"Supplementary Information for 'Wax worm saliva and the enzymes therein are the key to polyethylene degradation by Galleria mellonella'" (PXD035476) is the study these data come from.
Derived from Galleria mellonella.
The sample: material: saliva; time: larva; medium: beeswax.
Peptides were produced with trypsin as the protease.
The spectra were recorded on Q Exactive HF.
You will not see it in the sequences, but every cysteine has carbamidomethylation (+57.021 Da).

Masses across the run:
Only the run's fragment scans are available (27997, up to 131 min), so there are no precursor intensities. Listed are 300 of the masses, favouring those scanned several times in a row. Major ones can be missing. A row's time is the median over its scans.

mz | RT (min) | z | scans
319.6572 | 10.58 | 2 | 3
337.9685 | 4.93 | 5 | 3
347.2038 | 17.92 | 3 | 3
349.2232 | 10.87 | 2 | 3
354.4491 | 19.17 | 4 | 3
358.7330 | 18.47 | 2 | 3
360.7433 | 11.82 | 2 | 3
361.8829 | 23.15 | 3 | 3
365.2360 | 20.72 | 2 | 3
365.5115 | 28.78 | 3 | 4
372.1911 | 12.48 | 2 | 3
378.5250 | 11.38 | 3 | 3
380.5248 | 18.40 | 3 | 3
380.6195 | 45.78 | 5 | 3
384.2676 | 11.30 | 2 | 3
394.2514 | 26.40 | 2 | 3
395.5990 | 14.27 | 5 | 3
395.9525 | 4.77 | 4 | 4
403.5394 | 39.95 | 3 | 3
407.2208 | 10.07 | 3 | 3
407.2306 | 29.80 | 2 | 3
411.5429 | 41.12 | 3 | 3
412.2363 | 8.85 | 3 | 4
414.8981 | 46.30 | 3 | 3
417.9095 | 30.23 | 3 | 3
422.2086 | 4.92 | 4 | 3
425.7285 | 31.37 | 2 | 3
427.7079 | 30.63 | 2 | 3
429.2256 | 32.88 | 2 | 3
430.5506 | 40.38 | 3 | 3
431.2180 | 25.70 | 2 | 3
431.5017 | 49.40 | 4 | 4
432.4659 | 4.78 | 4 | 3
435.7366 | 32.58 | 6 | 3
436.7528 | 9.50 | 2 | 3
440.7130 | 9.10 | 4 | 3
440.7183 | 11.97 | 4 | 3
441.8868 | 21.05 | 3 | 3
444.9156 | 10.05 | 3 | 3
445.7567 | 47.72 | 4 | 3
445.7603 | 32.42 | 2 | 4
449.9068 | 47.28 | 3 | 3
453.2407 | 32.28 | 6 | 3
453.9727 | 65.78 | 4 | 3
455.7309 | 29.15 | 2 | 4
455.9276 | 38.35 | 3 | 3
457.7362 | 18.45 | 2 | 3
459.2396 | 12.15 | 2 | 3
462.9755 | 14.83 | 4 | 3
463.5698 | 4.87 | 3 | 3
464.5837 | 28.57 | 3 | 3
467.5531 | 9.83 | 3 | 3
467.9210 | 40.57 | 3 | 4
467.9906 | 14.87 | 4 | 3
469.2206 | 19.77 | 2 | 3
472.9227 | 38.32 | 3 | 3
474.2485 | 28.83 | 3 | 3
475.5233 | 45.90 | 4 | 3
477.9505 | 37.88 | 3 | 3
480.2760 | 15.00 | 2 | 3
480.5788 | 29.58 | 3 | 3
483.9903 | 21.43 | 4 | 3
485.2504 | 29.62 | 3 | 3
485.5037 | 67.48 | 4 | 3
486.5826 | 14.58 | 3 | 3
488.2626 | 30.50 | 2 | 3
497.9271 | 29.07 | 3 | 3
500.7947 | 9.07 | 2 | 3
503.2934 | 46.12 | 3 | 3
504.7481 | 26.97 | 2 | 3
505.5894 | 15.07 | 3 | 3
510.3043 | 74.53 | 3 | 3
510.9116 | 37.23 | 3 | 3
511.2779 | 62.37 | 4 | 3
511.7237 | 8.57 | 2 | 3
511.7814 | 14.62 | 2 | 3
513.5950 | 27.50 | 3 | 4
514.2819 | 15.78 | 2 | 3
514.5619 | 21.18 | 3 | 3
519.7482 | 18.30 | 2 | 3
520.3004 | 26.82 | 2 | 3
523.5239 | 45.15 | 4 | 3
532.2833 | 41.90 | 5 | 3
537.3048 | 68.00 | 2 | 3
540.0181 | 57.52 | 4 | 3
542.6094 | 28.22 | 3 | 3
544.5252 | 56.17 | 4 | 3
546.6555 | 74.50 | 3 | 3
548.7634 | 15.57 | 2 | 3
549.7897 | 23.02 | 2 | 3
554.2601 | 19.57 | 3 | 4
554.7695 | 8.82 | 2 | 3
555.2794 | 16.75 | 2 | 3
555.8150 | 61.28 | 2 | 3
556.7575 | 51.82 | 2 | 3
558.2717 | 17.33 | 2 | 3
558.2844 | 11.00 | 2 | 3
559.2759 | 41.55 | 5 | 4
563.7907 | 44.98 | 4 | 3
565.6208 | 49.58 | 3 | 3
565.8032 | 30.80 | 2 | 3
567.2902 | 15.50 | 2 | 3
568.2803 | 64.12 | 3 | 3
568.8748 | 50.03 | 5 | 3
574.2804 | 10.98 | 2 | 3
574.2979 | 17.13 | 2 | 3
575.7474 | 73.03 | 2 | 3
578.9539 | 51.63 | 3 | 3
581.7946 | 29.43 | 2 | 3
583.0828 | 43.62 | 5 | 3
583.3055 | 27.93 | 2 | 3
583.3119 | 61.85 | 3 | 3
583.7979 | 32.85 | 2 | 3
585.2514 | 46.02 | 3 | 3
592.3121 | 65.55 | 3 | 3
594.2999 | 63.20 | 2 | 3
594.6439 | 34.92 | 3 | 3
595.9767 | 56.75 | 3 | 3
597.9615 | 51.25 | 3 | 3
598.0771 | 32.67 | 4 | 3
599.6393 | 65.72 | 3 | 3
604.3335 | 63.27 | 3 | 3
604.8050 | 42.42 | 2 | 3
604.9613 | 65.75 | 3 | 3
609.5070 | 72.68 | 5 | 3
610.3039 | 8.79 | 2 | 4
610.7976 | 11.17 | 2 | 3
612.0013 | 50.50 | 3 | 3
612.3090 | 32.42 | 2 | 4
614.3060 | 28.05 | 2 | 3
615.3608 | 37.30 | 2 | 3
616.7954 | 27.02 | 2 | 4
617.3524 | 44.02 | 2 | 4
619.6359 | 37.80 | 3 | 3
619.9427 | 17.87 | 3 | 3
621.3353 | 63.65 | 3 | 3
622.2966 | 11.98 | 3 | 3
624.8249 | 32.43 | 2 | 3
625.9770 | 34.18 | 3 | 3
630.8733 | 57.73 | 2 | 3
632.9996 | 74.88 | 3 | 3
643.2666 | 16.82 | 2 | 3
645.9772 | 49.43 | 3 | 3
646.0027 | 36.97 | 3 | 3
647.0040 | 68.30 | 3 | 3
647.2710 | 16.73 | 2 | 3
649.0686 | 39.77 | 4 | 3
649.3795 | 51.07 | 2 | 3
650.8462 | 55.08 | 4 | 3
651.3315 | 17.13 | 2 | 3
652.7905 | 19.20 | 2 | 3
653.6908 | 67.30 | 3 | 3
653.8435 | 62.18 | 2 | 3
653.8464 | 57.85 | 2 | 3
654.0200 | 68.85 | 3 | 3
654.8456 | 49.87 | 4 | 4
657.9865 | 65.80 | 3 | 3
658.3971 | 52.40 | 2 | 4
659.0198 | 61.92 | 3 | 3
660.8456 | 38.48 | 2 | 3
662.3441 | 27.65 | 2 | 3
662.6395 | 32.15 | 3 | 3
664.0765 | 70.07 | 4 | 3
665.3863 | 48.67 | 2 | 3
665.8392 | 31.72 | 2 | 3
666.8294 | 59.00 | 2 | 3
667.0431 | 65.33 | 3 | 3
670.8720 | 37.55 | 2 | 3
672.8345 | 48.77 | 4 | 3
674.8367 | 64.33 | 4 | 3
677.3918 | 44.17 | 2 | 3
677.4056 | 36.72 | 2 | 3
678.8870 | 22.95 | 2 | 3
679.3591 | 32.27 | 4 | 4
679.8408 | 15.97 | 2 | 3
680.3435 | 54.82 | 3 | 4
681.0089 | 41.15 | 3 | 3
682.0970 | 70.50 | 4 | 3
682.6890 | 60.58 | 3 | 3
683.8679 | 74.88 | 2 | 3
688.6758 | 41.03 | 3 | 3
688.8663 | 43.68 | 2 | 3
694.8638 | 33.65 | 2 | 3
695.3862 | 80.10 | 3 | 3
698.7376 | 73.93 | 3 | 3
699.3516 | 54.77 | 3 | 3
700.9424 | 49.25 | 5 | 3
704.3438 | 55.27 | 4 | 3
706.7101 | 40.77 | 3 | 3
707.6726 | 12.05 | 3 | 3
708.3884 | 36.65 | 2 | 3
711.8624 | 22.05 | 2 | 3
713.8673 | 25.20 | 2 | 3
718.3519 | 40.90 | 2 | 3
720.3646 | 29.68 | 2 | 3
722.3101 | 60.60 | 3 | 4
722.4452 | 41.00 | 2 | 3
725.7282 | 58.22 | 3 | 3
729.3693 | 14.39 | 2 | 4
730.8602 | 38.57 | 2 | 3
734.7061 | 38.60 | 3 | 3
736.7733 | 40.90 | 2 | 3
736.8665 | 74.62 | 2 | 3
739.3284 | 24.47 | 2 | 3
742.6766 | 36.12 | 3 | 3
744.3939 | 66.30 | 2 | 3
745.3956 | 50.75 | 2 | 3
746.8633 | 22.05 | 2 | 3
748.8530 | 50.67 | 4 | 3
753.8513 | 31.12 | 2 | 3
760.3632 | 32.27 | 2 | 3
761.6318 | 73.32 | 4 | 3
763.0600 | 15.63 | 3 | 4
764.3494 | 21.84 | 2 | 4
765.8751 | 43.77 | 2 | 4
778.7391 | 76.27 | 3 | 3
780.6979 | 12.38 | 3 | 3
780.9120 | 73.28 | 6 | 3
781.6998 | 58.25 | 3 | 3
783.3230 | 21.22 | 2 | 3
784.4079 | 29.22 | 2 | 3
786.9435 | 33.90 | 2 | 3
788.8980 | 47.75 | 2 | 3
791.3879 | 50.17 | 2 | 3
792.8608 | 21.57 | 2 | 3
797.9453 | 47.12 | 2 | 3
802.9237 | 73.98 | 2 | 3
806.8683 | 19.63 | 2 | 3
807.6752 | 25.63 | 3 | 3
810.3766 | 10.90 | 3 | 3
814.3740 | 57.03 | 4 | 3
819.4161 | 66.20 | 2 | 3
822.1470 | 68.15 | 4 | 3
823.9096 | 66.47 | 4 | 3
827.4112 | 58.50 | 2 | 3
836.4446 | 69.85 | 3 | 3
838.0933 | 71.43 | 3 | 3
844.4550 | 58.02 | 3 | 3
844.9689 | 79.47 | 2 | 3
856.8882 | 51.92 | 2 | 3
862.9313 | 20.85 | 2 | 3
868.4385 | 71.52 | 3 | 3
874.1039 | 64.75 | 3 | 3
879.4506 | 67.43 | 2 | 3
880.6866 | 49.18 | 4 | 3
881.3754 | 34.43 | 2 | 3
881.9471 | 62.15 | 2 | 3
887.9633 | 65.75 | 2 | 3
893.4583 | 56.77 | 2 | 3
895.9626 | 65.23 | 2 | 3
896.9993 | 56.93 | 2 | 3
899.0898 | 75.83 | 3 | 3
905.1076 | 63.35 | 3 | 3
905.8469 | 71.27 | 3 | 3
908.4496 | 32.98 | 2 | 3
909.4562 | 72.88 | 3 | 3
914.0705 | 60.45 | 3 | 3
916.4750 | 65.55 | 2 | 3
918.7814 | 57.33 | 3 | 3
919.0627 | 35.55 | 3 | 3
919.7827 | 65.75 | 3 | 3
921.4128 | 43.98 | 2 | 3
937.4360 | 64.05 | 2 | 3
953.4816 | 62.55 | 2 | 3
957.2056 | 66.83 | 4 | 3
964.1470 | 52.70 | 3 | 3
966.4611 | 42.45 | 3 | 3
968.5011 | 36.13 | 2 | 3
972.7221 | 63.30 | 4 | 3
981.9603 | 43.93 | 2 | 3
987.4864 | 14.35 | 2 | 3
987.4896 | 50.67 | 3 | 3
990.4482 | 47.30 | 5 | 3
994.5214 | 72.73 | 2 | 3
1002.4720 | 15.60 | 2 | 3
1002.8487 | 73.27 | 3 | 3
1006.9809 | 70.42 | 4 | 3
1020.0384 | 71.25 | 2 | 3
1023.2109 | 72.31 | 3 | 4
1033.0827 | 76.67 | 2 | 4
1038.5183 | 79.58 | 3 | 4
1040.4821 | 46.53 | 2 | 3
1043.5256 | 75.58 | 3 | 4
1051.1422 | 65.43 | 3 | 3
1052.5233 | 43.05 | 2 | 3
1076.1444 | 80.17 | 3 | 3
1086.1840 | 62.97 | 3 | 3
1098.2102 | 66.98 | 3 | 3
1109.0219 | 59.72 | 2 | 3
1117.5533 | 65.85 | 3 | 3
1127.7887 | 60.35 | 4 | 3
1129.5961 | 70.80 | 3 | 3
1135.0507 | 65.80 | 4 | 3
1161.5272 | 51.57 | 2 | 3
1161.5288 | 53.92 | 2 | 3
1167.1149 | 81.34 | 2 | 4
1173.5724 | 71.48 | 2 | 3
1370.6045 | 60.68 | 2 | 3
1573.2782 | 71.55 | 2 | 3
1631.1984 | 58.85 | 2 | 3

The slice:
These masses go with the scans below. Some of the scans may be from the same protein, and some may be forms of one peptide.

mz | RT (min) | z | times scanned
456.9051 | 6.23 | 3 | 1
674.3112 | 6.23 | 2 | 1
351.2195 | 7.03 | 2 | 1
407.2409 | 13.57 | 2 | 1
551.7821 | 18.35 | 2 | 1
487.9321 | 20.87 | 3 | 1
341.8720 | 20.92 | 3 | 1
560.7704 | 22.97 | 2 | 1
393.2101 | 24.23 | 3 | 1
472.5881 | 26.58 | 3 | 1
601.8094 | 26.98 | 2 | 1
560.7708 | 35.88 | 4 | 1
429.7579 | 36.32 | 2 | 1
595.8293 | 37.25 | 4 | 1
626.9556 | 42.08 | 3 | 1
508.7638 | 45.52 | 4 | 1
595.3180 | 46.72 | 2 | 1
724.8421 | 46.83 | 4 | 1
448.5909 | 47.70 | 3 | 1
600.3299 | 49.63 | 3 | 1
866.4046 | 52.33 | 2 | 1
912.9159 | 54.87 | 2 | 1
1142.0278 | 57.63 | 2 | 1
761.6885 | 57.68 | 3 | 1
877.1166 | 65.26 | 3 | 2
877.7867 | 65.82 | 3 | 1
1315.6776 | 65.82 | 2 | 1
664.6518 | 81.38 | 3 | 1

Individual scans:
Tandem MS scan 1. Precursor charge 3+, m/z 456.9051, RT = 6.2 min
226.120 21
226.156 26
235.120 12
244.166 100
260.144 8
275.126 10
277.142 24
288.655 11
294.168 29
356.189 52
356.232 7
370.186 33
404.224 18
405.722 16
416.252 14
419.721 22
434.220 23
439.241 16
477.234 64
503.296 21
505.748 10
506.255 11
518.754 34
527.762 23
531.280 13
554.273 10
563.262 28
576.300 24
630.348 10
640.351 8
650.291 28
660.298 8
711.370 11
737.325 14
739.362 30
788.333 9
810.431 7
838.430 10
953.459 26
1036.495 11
What it could be:
#1 HRPQGYVDTAPK (confidence 0.99)
Protein: Carboxylic ester hydrolase (LOC113509325, A0ABM3MDG7)
Fragment matches: 226.120 = PQ internal | 226.156 = y2-H2O | 244.166 = y2 | 260.144 = b4++ | 277.142 = b2-NH3 | 288.655 = b5++ | 294.168 = b2 | 370.186 = b6++ | 416.252 = y4 | 419.721 = b7++ | 439.241 = RPQG internal | 477.234 = b8++ | 518.754 = b9-H2O++ | 527.762 = b9++ | 531.280 = y5 | 554.273 = b10-H2O++ | 576.300 = b5 | 630.348 = y6 | 660.298 = PQGYVD internal | 711.370 = a6 | 739.362 = b6 | 838.430 = b7 | 953.459 = b8 | 1036.495 = b9-H2O

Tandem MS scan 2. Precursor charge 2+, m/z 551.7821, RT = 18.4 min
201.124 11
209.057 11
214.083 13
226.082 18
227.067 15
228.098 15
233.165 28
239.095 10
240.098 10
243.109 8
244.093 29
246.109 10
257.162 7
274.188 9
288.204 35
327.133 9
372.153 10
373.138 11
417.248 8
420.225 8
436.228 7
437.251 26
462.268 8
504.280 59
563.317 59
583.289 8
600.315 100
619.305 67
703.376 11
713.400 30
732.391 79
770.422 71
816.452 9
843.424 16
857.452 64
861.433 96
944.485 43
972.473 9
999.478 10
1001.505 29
What it could be:
#1 TGSSGIYYVR (confidence 0.99)
Protein: Lipase member H-like (LOC113519513, A0A6J3C5Z0)
Fragment matches: 228.098 = b3-H2O | 246.109 = b3 | 257.162 = y2-NH3 | 274.188 = y2 | 327.133 = YY internal | 372.153 = b5-H2O | 420.225 = y3-NH3 | 437.251 = y3 | 583.289 = y4-NH3 | 600.315 = y4 | 713.400 = y5 | 770.422 = y6 | 857.452 = y7 | 944.485 = y8 | 1001.505 = y9

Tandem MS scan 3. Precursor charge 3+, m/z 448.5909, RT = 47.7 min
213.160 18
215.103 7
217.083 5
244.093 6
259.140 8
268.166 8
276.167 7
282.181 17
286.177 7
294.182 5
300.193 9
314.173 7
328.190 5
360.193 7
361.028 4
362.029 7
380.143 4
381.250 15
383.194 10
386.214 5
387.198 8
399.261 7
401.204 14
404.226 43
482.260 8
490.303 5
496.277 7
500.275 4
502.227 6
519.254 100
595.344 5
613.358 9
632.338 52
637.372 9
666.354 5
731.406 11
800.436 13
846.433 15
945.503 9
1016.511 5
What it could be:
#1 LVSVVDVIDQTR (confidence 0.99)
Protein: Large ribosomal subunit protein eL14 (RpL14, A0A3G1T1J2)
Fragment matches: 213.160 = b2 | 215.103 = VD internal | 244.093 = DQ internal | 259.140 = y2-NH3 | 268.166 = VSV-H2O internal | 276.167 = y2 | 282.181 = b3-H2O | 286.177 = VSV internal | 300.193 = b3 | 314.173 = VVD internal | 328.190 = DVI internal | 381.250 = b4-H2O | 386.214 = y3-H2O | 387.198 = y3-NH3 | 399.261 = b4 | 401.204 = SVVD internal | 404.226 = y3 | 502.227 = y4-NH3 | 519.254 = y4 | 595.344 = b6-H2O | 613.358 = b6 | 632.338 = y5 | 731.406 = y6 | 846.433 = y7 | 945.503 = y8

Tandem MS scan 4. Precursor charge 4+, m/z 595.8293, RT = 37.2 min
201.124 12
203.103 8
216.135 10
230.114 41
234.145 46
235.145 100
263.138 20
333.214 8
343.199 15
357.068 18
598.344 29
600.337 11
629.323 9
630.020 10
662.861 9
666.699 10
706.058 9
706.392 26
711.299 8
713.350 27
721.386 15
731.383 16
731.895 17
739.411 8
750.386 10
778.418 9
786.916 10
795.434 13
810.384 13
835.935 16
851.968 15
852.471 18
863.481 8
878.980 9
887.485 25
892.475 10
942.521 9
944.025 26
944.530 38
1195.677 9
What it could be:
#1 YVTQLALQHEPRPDGINLVSK isolated at M+2 (confidence 0.98)
Protein: Glucosidase II subunit alpha (LOC113522209, A0ABM3M9U1)
Fragment matches: 201.124 = VT internal | 216.135 = y2-H2O | 230.114 = TQ internal | 234.145 = y2 | 235.145 = a2 | 263.138 = b2 | 333.214 = y3 | 343.199 = TQL internal | 598.344 = y11++ | 662.861 = y12++ | 706.058 = y19+++ | 706.392 = y19+++ M+1 | 731.383 = y13++ | 786.916 = y14-NH3++ | 795.434 = y14++ | 851.968 = y15++ | 852.471 = y15++ M+1 | 878.980 = y16-NH3++ | 887.485 = y16++ | 942.521 = y9 | 944.025 = y17++ | 944.530 = y17++ M+1 | 1195.677 = y11

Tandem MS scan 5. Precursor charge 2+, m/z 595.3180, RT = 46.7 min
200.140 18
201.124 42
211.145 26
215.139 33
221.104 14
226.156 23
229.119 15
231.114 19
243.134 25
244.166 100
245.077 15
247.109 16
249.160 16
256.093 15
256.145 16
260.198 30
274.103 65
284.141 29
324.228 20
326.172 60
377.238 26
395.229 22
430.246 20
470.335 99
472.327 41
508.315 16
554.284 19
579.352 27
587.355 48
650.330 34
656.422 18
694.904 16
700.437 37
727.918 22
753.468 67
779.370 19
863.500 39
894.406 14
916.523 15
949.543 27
What it could be:
#1 SGEYPWPILK (confidence 0.99)
Protein: Medium-chain specific acyl-CoA dehydrogenase, mitochondrial (LOC113518286, A0A6J1X0I0)
Fragment matches: 256.093 = b3-H2O | 260.198 = y2 | 274.103 = b3 | 324.228 = PIL internal | 377.238 = y6++ | 470.335 = y4 | 753.468 = y6

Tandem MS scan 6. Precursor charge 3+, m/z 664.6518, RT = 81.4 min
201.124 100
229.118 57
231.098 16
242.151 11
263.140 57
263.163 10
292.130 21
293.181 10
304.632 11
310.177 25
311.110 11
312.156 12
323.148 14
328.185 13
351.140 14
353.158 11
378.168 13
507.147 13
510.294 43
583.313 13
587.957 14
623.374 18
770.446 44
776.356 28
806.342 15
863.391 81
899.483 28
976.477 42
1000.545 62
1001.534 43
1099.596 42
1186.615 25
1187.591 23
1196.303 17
What it could be: no confident match
Some peaks fit a peptide that may have been co-isolated: EVVTEFLSLYK [z=2] - 229.118 = b2 | 310.177 = y2 | 328.185 = b3 | 510.294 = y4 | 623.374 = y5 | 770.446 = y6 | 899.483 = y7 | 1099.596 = y9

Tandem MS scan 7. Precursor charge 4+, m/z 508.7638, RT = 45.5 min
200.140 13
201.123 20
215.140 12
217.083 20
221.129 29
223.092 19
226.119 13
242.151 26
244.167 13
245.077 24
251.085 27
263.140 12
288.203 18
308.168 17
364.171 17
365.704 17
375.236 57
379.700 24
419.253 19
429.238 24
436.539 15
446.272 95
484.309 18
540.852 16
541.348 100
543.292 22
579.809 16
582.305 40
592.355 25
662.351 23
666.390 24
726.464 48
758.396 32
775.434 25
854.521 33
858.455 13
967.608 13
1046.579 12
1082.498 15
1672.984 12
What it could be:
#1 AGIHEIHVLDEEGWASLR (confidence 0.90)
Protein: Translocon-associated protein subunit delta (LOC113510139, A0A6J1WFK8)
Fragment matches: 242.151 = b3 | 288.203 = y2 | 308.168 = y5-NH3++ | 375.236 = y3 | 379.700 = b7++ | 429.238 = b8++ | 446.272 = y4 | 543.292 = b10++ | 758.396 = b7

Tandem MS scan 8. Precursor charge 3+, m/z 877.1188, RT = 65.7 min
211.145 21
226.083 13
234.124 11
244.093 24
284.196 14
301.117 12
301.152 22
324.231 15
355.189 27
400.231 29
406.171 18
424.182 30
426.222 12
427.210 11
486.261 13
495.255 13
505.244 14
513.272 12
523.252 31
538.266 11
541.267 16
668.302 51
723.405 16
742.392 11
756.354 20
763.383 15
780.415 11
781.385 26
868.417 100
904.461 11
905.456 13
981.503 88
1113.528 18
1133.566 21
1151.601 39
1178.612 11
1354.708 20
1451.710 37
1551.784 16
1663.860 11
What it could be:
#1 ENPTVSQPLLVGNEGLLSLTNYDR (confidence 0.90)
Protein: Lipase member H-like (LOC113519513, A0A6J3C5Z0)
Fragment matches: 211.145 = PL internal | 226.083 = b2-H2O | 244.093 = b2 | 284.196 = GLL internal | 301.117 = GNE internal | 324.231 = PLL internal | 424.182 = b4-H2O | 513.272 = a5 | 523.252 = b5-H2O | 541.267 = b5 | 668.302 = y5 | 756.354 = b7 | 781.385 = y6 | 868.417 = y7 | 981.503 = y8 | 1151.601 = y10 | 1451.710 = y13 | 1663.860 = y15

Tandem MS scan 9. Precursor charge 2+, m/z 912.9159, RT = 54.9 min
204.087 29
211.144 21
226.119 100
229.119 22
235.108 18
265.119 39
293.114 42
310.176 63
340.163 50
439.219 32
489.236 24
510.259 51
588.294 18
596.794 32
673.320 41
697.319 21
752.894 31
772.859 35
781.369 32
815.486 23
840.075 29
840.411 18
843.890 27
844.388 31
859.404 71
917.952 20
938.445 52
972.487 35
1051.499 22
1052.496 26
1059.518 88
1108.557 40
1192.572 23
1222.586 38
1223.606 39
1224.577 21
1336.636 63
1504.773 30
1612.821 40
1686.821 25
What it could be:
#1 FDPQNYSIWYAEYK isolated at M+1 (confidence 0.85)
Protein: Elongation factor 1-gamma (EEF1G-L, A0A3G1T1F8)
Fragment matches: 235.108 = a2 | 310.176 = y2 | 340.163 = PQN internal | 439.219 = y3 | 510.259 = y4 | 673.320 = y5 | 772.859 = y12-NH3++ | 781.369 = y12++ | 859.404 = y6 | 972.487 = y7 | 1059.518 = y8 | 1222.586 = y9 | 1336.636 = y10

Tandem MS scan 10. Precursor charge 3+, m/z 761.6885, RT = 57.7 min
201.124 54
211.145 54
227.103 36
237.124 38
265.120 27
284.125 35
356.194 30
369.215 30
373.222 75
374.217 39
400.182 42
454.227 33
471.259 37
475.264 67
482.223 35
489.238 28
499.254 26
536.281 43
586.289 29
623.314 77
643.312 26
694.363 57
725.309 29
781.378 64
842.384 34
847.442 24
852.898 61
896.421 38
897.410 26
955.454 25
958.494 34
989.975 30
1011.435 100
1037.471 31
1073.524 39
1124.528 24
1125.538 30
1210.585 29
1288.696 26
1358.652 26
What it could be:
#1 YTPEGITYSFIDDSASYPTR (confidence 0.90)
Protein: Glucosidase II subunit alpha (LOC113522209, A0ABM3M9U1)
Fragment matches: 237.124 = a2 | 265.120 = b2 | 284.125 = PEG internal | 356.194 = y3-NH3 | 373.222 = y3 | 536.281 = y4 | 623.314 = y5 | 643.312 = b6-H2O | 694.363 = y6 | 781.378 = y7 | 896.421 = y8 | 1011.435 = y9 | 1124.528 = y10 | 1125.538 = y10 M+1 | 1358.652 = y12

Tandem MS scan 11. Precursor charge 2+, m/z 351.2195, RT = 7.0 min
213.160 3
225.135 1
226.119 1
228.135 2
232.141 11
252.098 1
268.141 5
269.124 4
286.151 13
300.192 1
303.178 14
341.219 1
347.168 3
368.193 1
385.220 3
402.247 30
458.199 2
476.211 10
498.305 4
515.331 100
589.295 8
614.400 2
What it could be:
#1 SLVVAGR (confidence 0.60)
#2 SVLVAGR (confidence 0.25)
These differ by one swap of neighbours.
Protein: Squamous cell carcinoma antigen recognized by T-cells 3 (LOC113515201, A0ABM3MKJ2), if the peptide is right
Fragment matches for the leading candidate: 228.135 = VAG internal | 232.141 = y2 | 286.151 = y3-NH3 | 300.192 = b3 | 303.178 = y3 | 385.220 = y4-NH3 | 402.247 = y4 | 614.400 = y6

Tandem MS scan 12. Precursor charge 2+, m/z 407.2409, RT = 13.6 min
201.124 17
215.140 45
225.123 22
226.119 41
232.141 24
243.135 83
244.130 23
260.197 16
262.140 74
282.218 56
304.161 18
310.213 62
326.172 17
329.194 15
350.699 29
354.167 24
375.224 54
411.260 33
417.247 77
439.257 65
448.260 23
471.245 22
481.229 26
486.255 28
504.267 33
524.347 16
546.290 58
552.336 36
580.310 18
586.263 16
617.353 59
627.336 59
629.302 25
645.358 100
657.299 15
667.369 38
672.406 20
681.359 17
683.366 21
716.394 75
What it could be:
#1 PVELIDK (confidence 0.55)
Fragment matches: 244.130 = y2-H2O | 262.140 = y2 | 326.172 = b3 | 375.224 = y3 | 411.260 = a4 | 439.257 = b4 | 471.245 = ELID internal | 524.347 = a5 | 552.336 = b5 | 617.353 = y5 | 667.369 = b6

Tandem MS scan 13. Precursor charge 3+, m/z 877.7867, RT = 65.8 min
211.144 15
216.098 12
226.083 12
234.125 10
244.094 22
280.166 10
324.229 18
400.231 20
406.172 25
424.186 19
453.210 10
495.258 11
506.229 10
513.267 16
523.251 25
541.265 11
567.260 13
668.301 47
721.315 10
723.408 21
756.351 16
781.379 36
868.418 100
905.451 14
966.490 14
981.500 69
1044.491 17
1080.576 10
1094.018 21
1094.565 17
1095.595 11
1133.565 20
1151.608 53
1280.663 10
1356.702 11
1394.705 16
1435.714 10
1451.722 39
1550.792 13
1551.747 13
What it could be:
#1 ENPTVSQPLLVGNEGLLSLTNYDR isolated at M+2 (confidence 0.80)
#2 ENPTVSQ(deam)PLLVGNEGLLSLTNYDR isolated at M+1 (confidence 0.05)
A deamidated peptide is hard to tell from a heavier isotope of the unmodified one.
Protein: Lipase member H-like (LOC113519513, A0A6J3C5Z0)
Fragment matches for the leading candidate: 211.144 = PL internal | 216.098 = a2 | 226.083 = b2-H2O | 244.094 = b2 | 324.229 = PLL internal | 424.186 = b4-H2O | 453.210 = y3 | 513.267 = a5 | 523.251 = b5-H2O | 541.265 = b5 | 567.260 = y4 | 668.301 = y5 | 756.351 = b7 | 781.379 = y6 | 868.418 = y7 | 966.490 = b9 | 981.500 = y8 | 1094.565 = y9 | 1151.608 = y10 | 1280.663 = y11 | 1394.705 = y12 | 1451.722 = y13 | 1550.792 = y14

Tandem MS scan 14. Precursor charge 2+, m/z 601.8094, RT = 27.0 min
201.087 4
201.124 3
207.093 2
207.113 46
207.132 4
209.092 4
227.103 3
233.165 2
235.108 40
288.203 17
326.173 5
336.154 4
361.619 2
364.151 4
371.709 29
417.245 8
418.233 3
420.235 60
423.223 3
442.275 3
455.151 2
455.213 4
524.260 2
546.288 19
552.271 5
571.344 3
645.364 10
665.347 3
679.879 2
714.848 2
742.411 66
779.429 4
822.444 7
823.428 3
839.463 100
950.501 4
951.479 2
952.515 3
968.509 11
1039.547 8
What it could be:
#1 YAEPPVEELR (confidence 0.99)
Protein: Carboxylic ester hydrolase (LOC113509325, A0ABM3MDG7)
Fragment matches: 201.087 = AE internal | 207.113 = a2 | 209.092 = EP-H2O internal | 227.103 = EP internal | 235.108 = b2 | 288.203 = y2 | 326.173 = PVE internal | 336.154 = a3 | 364.151 = b3 | 371.709 = y6++ | 417.245 = y3 | 420.235 = y7++ | 423.223 = EPPV internal | 455.213 = PVEE internal | 546.288 = y4 | 552.271 = PPVEE internal | 645.364 = y5 | 665.347 = PPVEEL internal | 742.411 = y6 | 822.444 = y7-NH3 | 839.463 = y7 | 950.501 = y8-H2O | 951.479 = y8-NH3 | 968.509 = y8 | 1039.547 = y9

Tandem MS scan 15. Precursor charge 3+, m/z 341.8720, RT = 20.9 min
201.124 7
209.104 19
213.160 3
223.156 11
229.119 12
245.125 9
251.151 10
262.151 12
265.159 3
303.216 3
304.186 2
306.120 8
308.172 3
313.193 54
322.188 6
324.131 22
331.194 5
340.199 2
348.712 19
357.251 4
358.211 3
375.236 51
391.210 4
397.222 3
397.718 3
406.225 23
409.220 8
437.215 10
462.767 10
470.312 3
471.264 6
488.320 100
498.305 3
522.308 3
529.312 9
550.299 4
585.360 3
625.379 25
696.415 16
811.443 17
What it could be:
#1 VLDAHLLSR (confidence 0.99)
Protein: Elongation factor 1-gamma (EEF1G-L, A0A3G1T1F8)
Fragment matches: 201.124 = LS internal | 209.104 = AH internal | 213.160 = b2 | 223.156 = HL-CO internal | 229.119 = LD internal | 245.125 = y2-NH3 | 251.151 = HL internal | 262.151 = y2 | 304.186 = y5-H2O++ | 313.193 = y5++ | 322.188 = AHL internal | 324.131 = DAH internal | 340.199 = y6-NH3++ | 348.712 = y6++ | 358.211 = y3-NH3 | 375.236 = y3 | 397.222 = y7-H2O++ | 406.225 = y7++ | 437.215 = LDAH internal | 462.767 = y8++ | 470.312 = y4-H2O | 488.320 = y4 | 625.379 = y5 | 696.415 = y6 | 811.443 = y7

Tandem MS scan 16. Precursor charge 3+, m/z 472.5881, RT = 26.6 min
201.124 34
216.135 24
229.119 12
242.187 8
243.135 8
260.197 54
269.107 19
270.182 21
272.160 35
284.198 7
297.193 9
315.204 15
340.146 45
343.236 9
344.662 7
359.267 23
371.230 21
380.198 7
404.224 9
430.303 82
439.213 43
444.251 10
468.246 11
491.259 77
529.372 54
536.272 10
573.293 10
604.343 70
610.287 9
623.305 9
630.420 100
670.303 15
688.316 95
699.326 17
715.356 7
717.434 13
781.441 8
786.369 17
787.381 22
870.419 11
What it could be:
#1 MHAVPYIISQTR (confidence 0.99)
Protein: Carboxylic ester hydrolase (LOC113509325, A0ABM3MDG7)
Fragment matches: 269.107 = b2 | 340.146 = b3 | 404.224 = y3 | 439.213 = b4 | 491.259 = y4 | 536.272 = b5 | 604.343 = y5 | 699.326 = b6 | 717.434 = y6
Looks chimeric with: SKVEEDVTVAVLK [z=3] - 216.135 = b2 | 260.197 = y2 | 315.204 = b3 | 359.267 = y3 | 430.303 = y4 | 529.372 = y5 | 573.293 = b5 | 630.420 = y6 | 688.316 = b6 | 787.381 = b7

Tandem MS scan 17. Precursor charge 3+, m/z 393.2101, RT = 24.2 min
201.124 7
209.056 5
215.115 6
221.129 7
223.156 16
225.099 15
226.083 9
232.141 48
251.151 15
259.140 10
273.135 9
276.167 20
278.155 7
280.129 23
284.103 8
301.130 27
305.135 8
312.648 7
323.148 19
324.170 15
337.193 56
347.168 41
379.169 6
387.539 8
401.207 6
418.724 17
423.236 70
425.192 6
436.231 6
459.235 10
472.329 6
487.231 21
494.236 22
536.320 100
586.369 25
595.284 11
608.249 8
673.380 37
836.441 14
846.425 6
What it could be:
#1 QNVYHLFTR (confidence 0.99)
Protein: Lipase member H-like (LOC113519513, A0A6J3C5Z0)
Fragment matches: 215.115 = a2 | 223.156 = HL-CO internal | 225.099 = b2-H2O | 226.083 = b2-NH3 | 251.151 = HL internal | 259.140 = y2-NH3 | 273.135 = YH-CO internal | 276.167 = y2 | 301.130 = YH internal | 312.648 = b5-H2O++ | 324.170 = b3-H2O | 337.193 = y5++ | 418.724 = y6++ | 423.236 = y3 | 487.231 = b4-H2O | 536.320 = y4 | 673.380 = y5 | 836.441 = y6

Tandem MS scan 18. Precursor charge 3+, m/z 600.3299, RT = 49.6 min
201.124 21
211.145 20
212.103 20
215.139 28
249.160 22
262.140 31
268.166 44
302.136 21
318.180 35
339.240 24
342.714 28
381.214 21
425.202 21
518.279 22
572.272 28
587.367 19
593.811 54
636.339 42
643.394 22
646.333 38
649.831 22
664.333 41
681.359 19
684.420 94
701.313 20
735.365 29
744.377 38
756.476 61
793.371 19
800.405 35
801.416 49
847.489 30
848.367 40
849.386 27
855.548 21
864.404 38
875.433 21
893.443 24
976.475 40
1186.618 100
What it could be:
#1 VVITAEPLKFEFYDK (confidence 0.99)
Protein: Glucosidase II subunit alpha (LOC113522209, A0ABM3M9U1)
Fragment matches: 262.140 = y2 | 302.136 = TAE internal | 339.240 = PLK internal | 425.202 = y3 | 572.272 = y4 | 593.811 = y9++ | 701.313 = y5 | 735.365 = y12-H2O++ | 744.377 = y12++ | 976.475 = y7 | 1186.618 = y9

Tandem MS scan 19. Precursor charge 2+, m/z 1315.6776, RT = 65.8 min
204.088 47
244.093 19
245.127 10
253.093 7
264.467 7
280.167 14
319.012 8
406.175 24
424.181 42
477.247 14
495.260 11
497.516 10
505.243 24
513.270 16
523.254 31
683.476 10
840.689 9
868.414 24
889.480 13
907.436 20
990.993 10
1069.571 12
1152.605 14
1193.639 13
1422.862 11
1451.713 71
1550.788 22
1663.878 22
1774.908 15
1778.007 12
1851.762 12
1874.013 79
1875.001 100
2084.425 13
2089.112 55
What it could be:
#1 ENPTVSQPLLVGNEGLLSLTNYDR isolated at M+1 (confidence 0.90)
Protein: Lipase member H-like (LOC113519513, A0A6J3C5Z0)
Fragment matches: 244.093 = b2 | 424.181 = b4-H2O | 513.270 = PTVSQ internal | 523.254 = b5-H2O | 868.414 = y7 | 1193.639 = y22++ | 1451.713 = y13 | 1550.788 = y14 | 1663.878 = y15 | 1874.013 = y17 | 1875.001 = y17 M+1 | 2089.112 = y19

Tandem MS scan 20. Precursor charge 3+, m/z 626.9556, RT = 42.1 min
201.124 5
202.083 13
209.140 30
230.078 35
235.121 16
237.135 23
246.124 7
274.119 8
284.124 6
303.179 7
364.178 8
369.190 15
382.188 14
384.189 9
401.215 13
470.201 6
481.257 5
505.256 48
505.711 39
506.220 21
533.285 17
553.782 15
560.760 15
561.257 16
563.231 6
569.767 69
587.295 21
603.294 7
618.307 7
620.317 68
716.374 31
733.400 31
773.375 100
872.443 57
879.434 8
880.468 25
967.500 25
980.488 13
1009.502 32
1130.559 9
What it could be:
#1 NVYGFLDEM(ox)DQKEFK (confidence 0.25)
Fragment matches: no assignments

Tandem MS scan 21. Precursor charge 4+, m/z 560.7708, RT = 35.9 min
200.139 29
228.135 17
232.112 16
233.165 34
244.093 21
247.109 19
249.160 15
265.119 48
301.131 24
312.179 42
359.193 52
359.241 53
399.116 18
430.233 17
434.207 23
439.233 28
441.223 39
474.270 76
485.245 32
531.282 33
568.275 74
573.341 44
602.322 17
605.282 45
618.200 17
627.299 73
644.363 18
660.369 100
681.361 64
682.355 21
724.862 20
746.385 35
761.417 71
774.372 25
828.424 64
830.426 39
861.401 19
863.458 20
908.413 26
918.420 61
What it could be:
#1 HYKPPEN(deam)GVEGIGSFWEHR (confidence 0.90)
Protein: Glucosidase II subunit alpha (LOC113522209, A0ABM3M9U1)
Fragment matches: 228.135 = GIG internal | 301.131 = b2 | 312.179 = y2 | 434.207 = b7++ | 441.223 = y3 | 605.282 = b11++ | 627.299 = y4 | 774.372 = y5 | 861.401 = y6 | 918.420 = y7

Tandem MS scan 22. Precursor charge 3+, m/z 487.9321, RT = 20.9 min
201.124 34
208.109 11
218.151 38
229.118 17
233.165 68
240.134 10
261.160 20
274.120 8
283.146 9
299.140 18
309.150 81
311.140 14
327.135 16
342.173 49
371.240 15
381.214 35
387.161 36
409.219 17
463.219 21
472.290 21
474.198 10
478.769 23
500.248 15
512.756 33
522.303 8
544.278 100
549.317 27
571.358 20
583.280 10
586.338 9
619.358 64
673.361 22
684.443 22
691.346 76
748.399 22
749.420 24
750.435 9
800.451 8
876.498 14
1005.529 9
What it could be:
#1 VELNEKEPLYAR isolated at M+1 (confidence 0.99)
Protein: Glucosidase II subunit alpha (LOC113522209, A0ABM3M9U1)
Fragment matches: 201.124 = a2 | 229.118 = b2 | 409.219 = y3 | 522.303 = y4 | 619.358 = y5 | 748.399 = y6 | 876.498 = y7 | 1005.529 = y8

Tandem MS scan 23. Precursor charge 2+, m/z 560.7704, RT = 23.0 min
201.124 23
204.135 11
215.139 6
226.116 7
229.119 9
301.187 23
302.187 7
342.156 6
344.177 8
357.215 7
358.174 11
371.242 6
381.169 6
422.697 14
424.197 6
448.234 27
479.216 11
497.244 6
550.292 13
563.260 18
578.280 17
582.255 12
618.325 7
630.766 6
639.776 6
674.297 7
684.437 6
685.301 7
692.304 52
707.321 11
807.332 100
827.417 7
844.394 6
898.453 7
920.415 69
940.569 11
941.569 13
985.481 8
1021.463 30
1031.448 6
What it could be:
#1 VTIDEDCLR (confidence 0.99)
Protein: Carboxylic ester hydrolase (LOC113509325, A0ABM3MDG7)
Fragment matches: 201.124 = b2 | 215.139 = TI internal | 229.119 = ID internal | 448.234 = y3 | 563.260 = y4 | 674.297 = y5-H2O | 692.304 = y5 | 807.332 = y6 | 920.415 = y7 | 1021.463 = y8

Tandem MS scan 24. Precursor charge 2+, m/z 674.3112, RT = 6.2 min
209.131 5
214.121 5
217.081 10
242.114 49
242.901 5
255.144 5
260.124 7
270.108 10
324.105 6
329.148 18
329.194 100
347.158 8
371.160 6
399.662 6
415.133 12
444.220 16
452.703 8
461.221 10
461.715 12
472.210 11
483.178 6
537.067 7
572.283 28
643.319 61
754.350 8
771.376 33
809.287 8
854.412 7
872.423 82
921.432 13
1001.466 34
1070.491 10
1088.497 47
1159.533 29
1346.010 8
What it could be:
#1 STASETQAQDGPR (confidence 0.99)
Protein: Carboxylic ester hydrolase (LOC113509325, A0ABM3MDG7)
Fragment matches: 217.081 = SE internal | 242.114 = b3-H2O | 255.144 = y2-NH3 | 260.124 = b3 | 270.108 = DGP internal | 329.148 = b4-H2O | 329.194 = y3 | 347.158 = b4 | 444.220 = y4 | 572.283 = y5 | 643.319 = y6 | 754.350 = y7-NH3 | 771.376 = y7 | 854.412 = y8-H2O | 872.423 = y8 | 1001.466 = y9 | 1070.491 = y10-H2O | 1088.497 = y10 | 1159.533 = y11

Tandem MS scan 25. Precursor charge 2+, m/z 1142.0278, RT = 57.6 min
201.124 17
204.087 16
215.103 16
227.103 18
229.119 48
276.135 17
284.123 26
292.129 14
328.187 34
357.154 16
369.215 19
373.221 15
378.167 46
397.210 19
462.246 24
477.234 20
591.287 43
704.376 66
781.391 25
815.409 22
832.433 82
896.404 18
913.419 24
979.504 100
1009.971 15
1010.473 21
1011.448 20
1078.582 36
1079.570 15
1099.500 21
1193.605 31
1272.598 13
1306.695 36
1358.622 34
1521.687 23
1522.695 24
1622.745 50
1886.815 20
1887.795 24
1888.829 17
Same neutral mass as scan 10, at another charge and at about the same time. The peaks in common include scan 10's y3, y7, y8, y9 and y12.
What it could be:
#1 YTPEGITYSFIDDSASYPTR (confidence 0.90)
Protein: Glucosidase II subunit alpha (LOC113522209, A0ABM3M9U1)
Fragment matches: 373.221 = y3 | 781.391 = y7 | 896.404 = y8 | 1009.971 = y18++ | 1010.473 = y18++ M+1 | 1011.448 = y9 | 1272.598 = b11 | 1358.622 = y12 | 1521.687 = y13 | 1522.695 = y13 M+1 | 1622.745 = y14

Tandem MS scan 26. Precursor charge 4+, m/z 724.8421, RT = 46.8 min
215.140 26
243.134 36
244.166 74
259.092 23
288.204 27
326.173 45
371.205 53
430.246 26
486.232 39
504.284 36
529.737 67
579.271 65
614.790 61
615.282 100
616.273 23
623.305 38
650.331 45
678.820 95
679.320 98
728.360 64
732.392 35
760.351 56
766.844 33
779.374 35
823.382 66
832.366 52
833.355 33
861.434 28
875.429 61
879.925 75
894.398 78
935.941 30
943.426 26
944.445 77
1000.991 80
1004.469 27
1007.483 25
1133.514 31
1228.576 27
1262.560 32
What it could be: unassigned
Some peaks fit a peptide that may have been co-isolated: NSQHLHDPEVAQYLEEEFIEDHSK [z=4] - 371.205 = y3 | 486.232 = y4 | 728.360 = y6 | 832.366 = b7 | 875.429 = y7 | 1004.469 = y8 | 1133.514 = y9 | 1228.576 = b11 | 1262.560 = y10

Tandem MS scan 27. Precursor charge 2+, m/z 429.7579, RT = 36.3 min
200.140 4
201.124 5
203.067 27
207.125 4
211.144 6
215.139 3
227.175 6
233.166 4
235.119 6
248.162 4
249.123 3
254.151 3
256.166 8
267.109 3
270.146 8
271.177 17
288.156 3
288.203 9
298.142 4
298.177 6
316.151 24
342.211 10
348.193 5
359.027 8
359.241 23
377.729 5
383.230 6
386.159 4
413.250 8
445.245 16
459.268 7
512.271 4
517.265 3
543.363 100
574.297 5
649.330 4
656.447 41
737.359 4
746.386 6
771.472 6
What it could be:
#1 SDLLAALR (confidence 0.99)
Protein: Elongation factor 1-gamma (EEF1G-L, A0A3G1T1F8)
Fragment matches: 203.067 = b2 | 227.175 = LL internal | 256.166 = LAA internal | 271.177 = y2-NH3 | 288.156 = a3 | 288.203 = y2 | 298.142 = b3-H2O | 316.151 = b3 | 342.211 = y3-NH3 | 359.241 = y3 | 377.729 = y7-NH3++ | 413.250 = y4-NH3 | 543.363 = y5 | 656.447 = y6 | 771.472 = y7

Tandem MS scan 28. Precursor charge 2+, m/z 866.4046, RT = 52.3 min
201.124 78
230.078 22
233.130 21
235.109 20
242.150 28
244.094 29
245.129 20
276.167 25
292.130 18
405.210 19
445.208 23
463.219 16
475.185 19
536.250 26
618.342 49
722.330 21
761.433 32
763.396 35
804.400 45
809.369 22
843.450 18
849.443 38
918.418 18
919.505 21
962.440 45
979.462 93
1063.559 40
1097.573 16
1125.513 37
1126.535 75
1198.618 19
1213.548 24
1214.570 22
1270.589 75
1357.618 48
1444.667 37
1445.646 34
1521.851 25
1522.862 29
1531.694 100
What it could be:
#1 TVSSSGSFLGSWMETR (confidence 0.99)
Protein: Carboxylic ester hydrolase (LOC113509325, A0ABM3MDG7)
Fragment matches: 201.124 = b2 | 235.109 = SF internal | 276.167 = y2 | 292.130 = GSF internal | 405.210 = y3 | 536.250 = y4 | 722.330 = y5 | 809.369 = y6 | 962.440 = y8-NH3 | 979.462 = y8 | 1126.535 = y9 | 1270.589 = y11 | 1357.618 = y12 | 1444.667 = y13 | 1531.694 = y14

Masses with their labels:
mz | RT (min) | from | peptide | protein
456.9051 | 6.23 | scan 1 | HRPQGYVDTAPK | Carboxylic ester hydrolase (A0ABM3MDG7)
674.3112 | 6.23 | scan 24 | STASETQAQDGPR | Carboxylic ester hydrolase (A0ABM3MDG7)
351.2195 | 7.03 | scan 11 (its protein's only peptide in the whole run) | SLVVAGR (uncertain) | Squamous cell carcinoma antigen recognized by T-cells 3 (A0ABM3MKJ2), if the peptide is right (rests on one peptide)
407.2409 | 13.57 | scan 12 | PVELIDK (uncertain) | -
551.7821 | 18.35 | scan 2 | TGSSGIYYVR | Lipase member H-like (A0A6J3C5Z0)
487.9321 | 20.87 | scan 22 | VELNEKEPLYAR isolated at M+1 | Glucosidase II subunit alpha (A0ABM3M9U1)
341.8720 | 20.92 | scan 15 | VLDAHLLSR | EEF1G-L
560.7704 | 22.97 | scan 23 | VTIDEDCLR | Carboxylic ester hydrolase (A0ABM3MDG7)
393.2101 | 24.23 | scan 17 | QNVYHLFTR | Lipase member H-like (A0A6J3C5Z0)
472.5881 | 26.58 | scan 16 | MHAVPYIISQTR | Carboxylic ester hydrolase (A0ABM3MDG7)
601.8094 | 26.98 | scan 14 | YAEPPVEELR | Carboxylic ester hydrolase (A0ABM3MDG7)
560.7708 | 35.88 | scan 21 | HYKPPEN(deam)GVEGIGSFWEHR | Glucosidase II subunit alpha (A0ABM3M9U1)
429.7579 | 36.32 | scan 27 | SDLLAALR | EEF1G-L
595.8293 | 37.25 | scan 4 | YVTQLALQHEPRPDGINLVSK isolated at M+2 | Glucosidase II subunit alpha (A0ABM3M9U1)
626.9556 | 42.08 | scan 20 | NVYGFLDEM(ox)DQKEFK (only a guess) | -
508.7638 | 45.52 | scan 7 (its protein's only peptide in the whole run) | AGIHEIHVLDEEGWASLR | Translocon-associated protein subunit delta (A0A6J1WFK8) (rests on one peptide)
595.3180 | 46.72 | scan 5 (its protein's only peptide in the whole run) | SGEYPWPILK | Medium-chain specific acyl-CoA dehydrogenase, mitochondrial (A0A6J1X0I0) (rests on one peptide)
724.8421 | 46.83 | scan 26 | unknown | -
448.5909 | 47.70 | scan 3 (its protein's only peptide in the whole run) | LVSVVDVIDQTR | RpL14 (rests on one peptide)
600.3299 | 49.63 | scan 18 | VVITAEPLKFEFYDK | Glucosidase II subunit alpha (A0ABM3M9U1)
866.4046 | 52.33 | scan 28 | TVSSSGSFLGSWMETR | Carboxylic ester hydrolase (A0ABM3MDG7)
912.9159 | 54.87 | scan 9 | FDPQNYSIWYAEYK isolated at M+1 | EEF1G-L
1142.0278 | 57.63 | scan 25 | YTPEGITYSFIDDSASYPTR | Glucosidase II subunit alpha (A0ABM3M9U1)
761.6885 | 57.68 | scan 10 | YTPEGITYSFIDDSASYPTR | Glucosidase II subunit alpha (A0ABM3M9U1)
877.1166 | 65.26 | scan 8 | ENPTVSQPLLVGNEGLLSLTNYDR | Lipase member H-like (A0A6J3C5Z0)
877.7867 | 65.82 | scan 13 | ENPTVSQPLLVGNEGLLSLTNYDR isolated at M+2 (uncertain) | Lipase member H-like (A0A6J3C5Z0)
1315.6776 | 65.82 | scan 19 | ENPTVSQPLLVGNEGLLSLTNYDR isolated at M+1 | Lipase member H-like (A0A6J3C5Z0)
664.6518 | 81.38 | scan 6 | unknown | -

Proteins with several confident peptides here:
- Scans 1, 14, 16, 23, 24 and 28: 6 peptides of Carboxylic ester hydrolase (LOC113509325, A0ABM3MDG7). These scans cover residues 19-59, 72-81, 111-119 and 341-352 of its 571 residues.
- Scans 2, 8, 13, 17 and 19: 3 peptides of Lipase member H-like (LOC113519513, A0A6J3C5Z0). These scans cover residues 65-97 and 316-325 of its 335 residues.
- Scans 4, 10, 18, 21, 22 and 25: 5 peptides of Glucosidase II subunit alpha (LOC113522209, A0ABM3M9U1). These scans cover residues 95-127, 142-156, 532-550 and 848-867 of its 926 residues.
- Scans 9, 15 and 27: 3 peptides of Elongation factor 1-gamma (EEF1G-L, A0A3G1T1F8). These scans cover residues 137-153 and 307-320 of its 429 residues.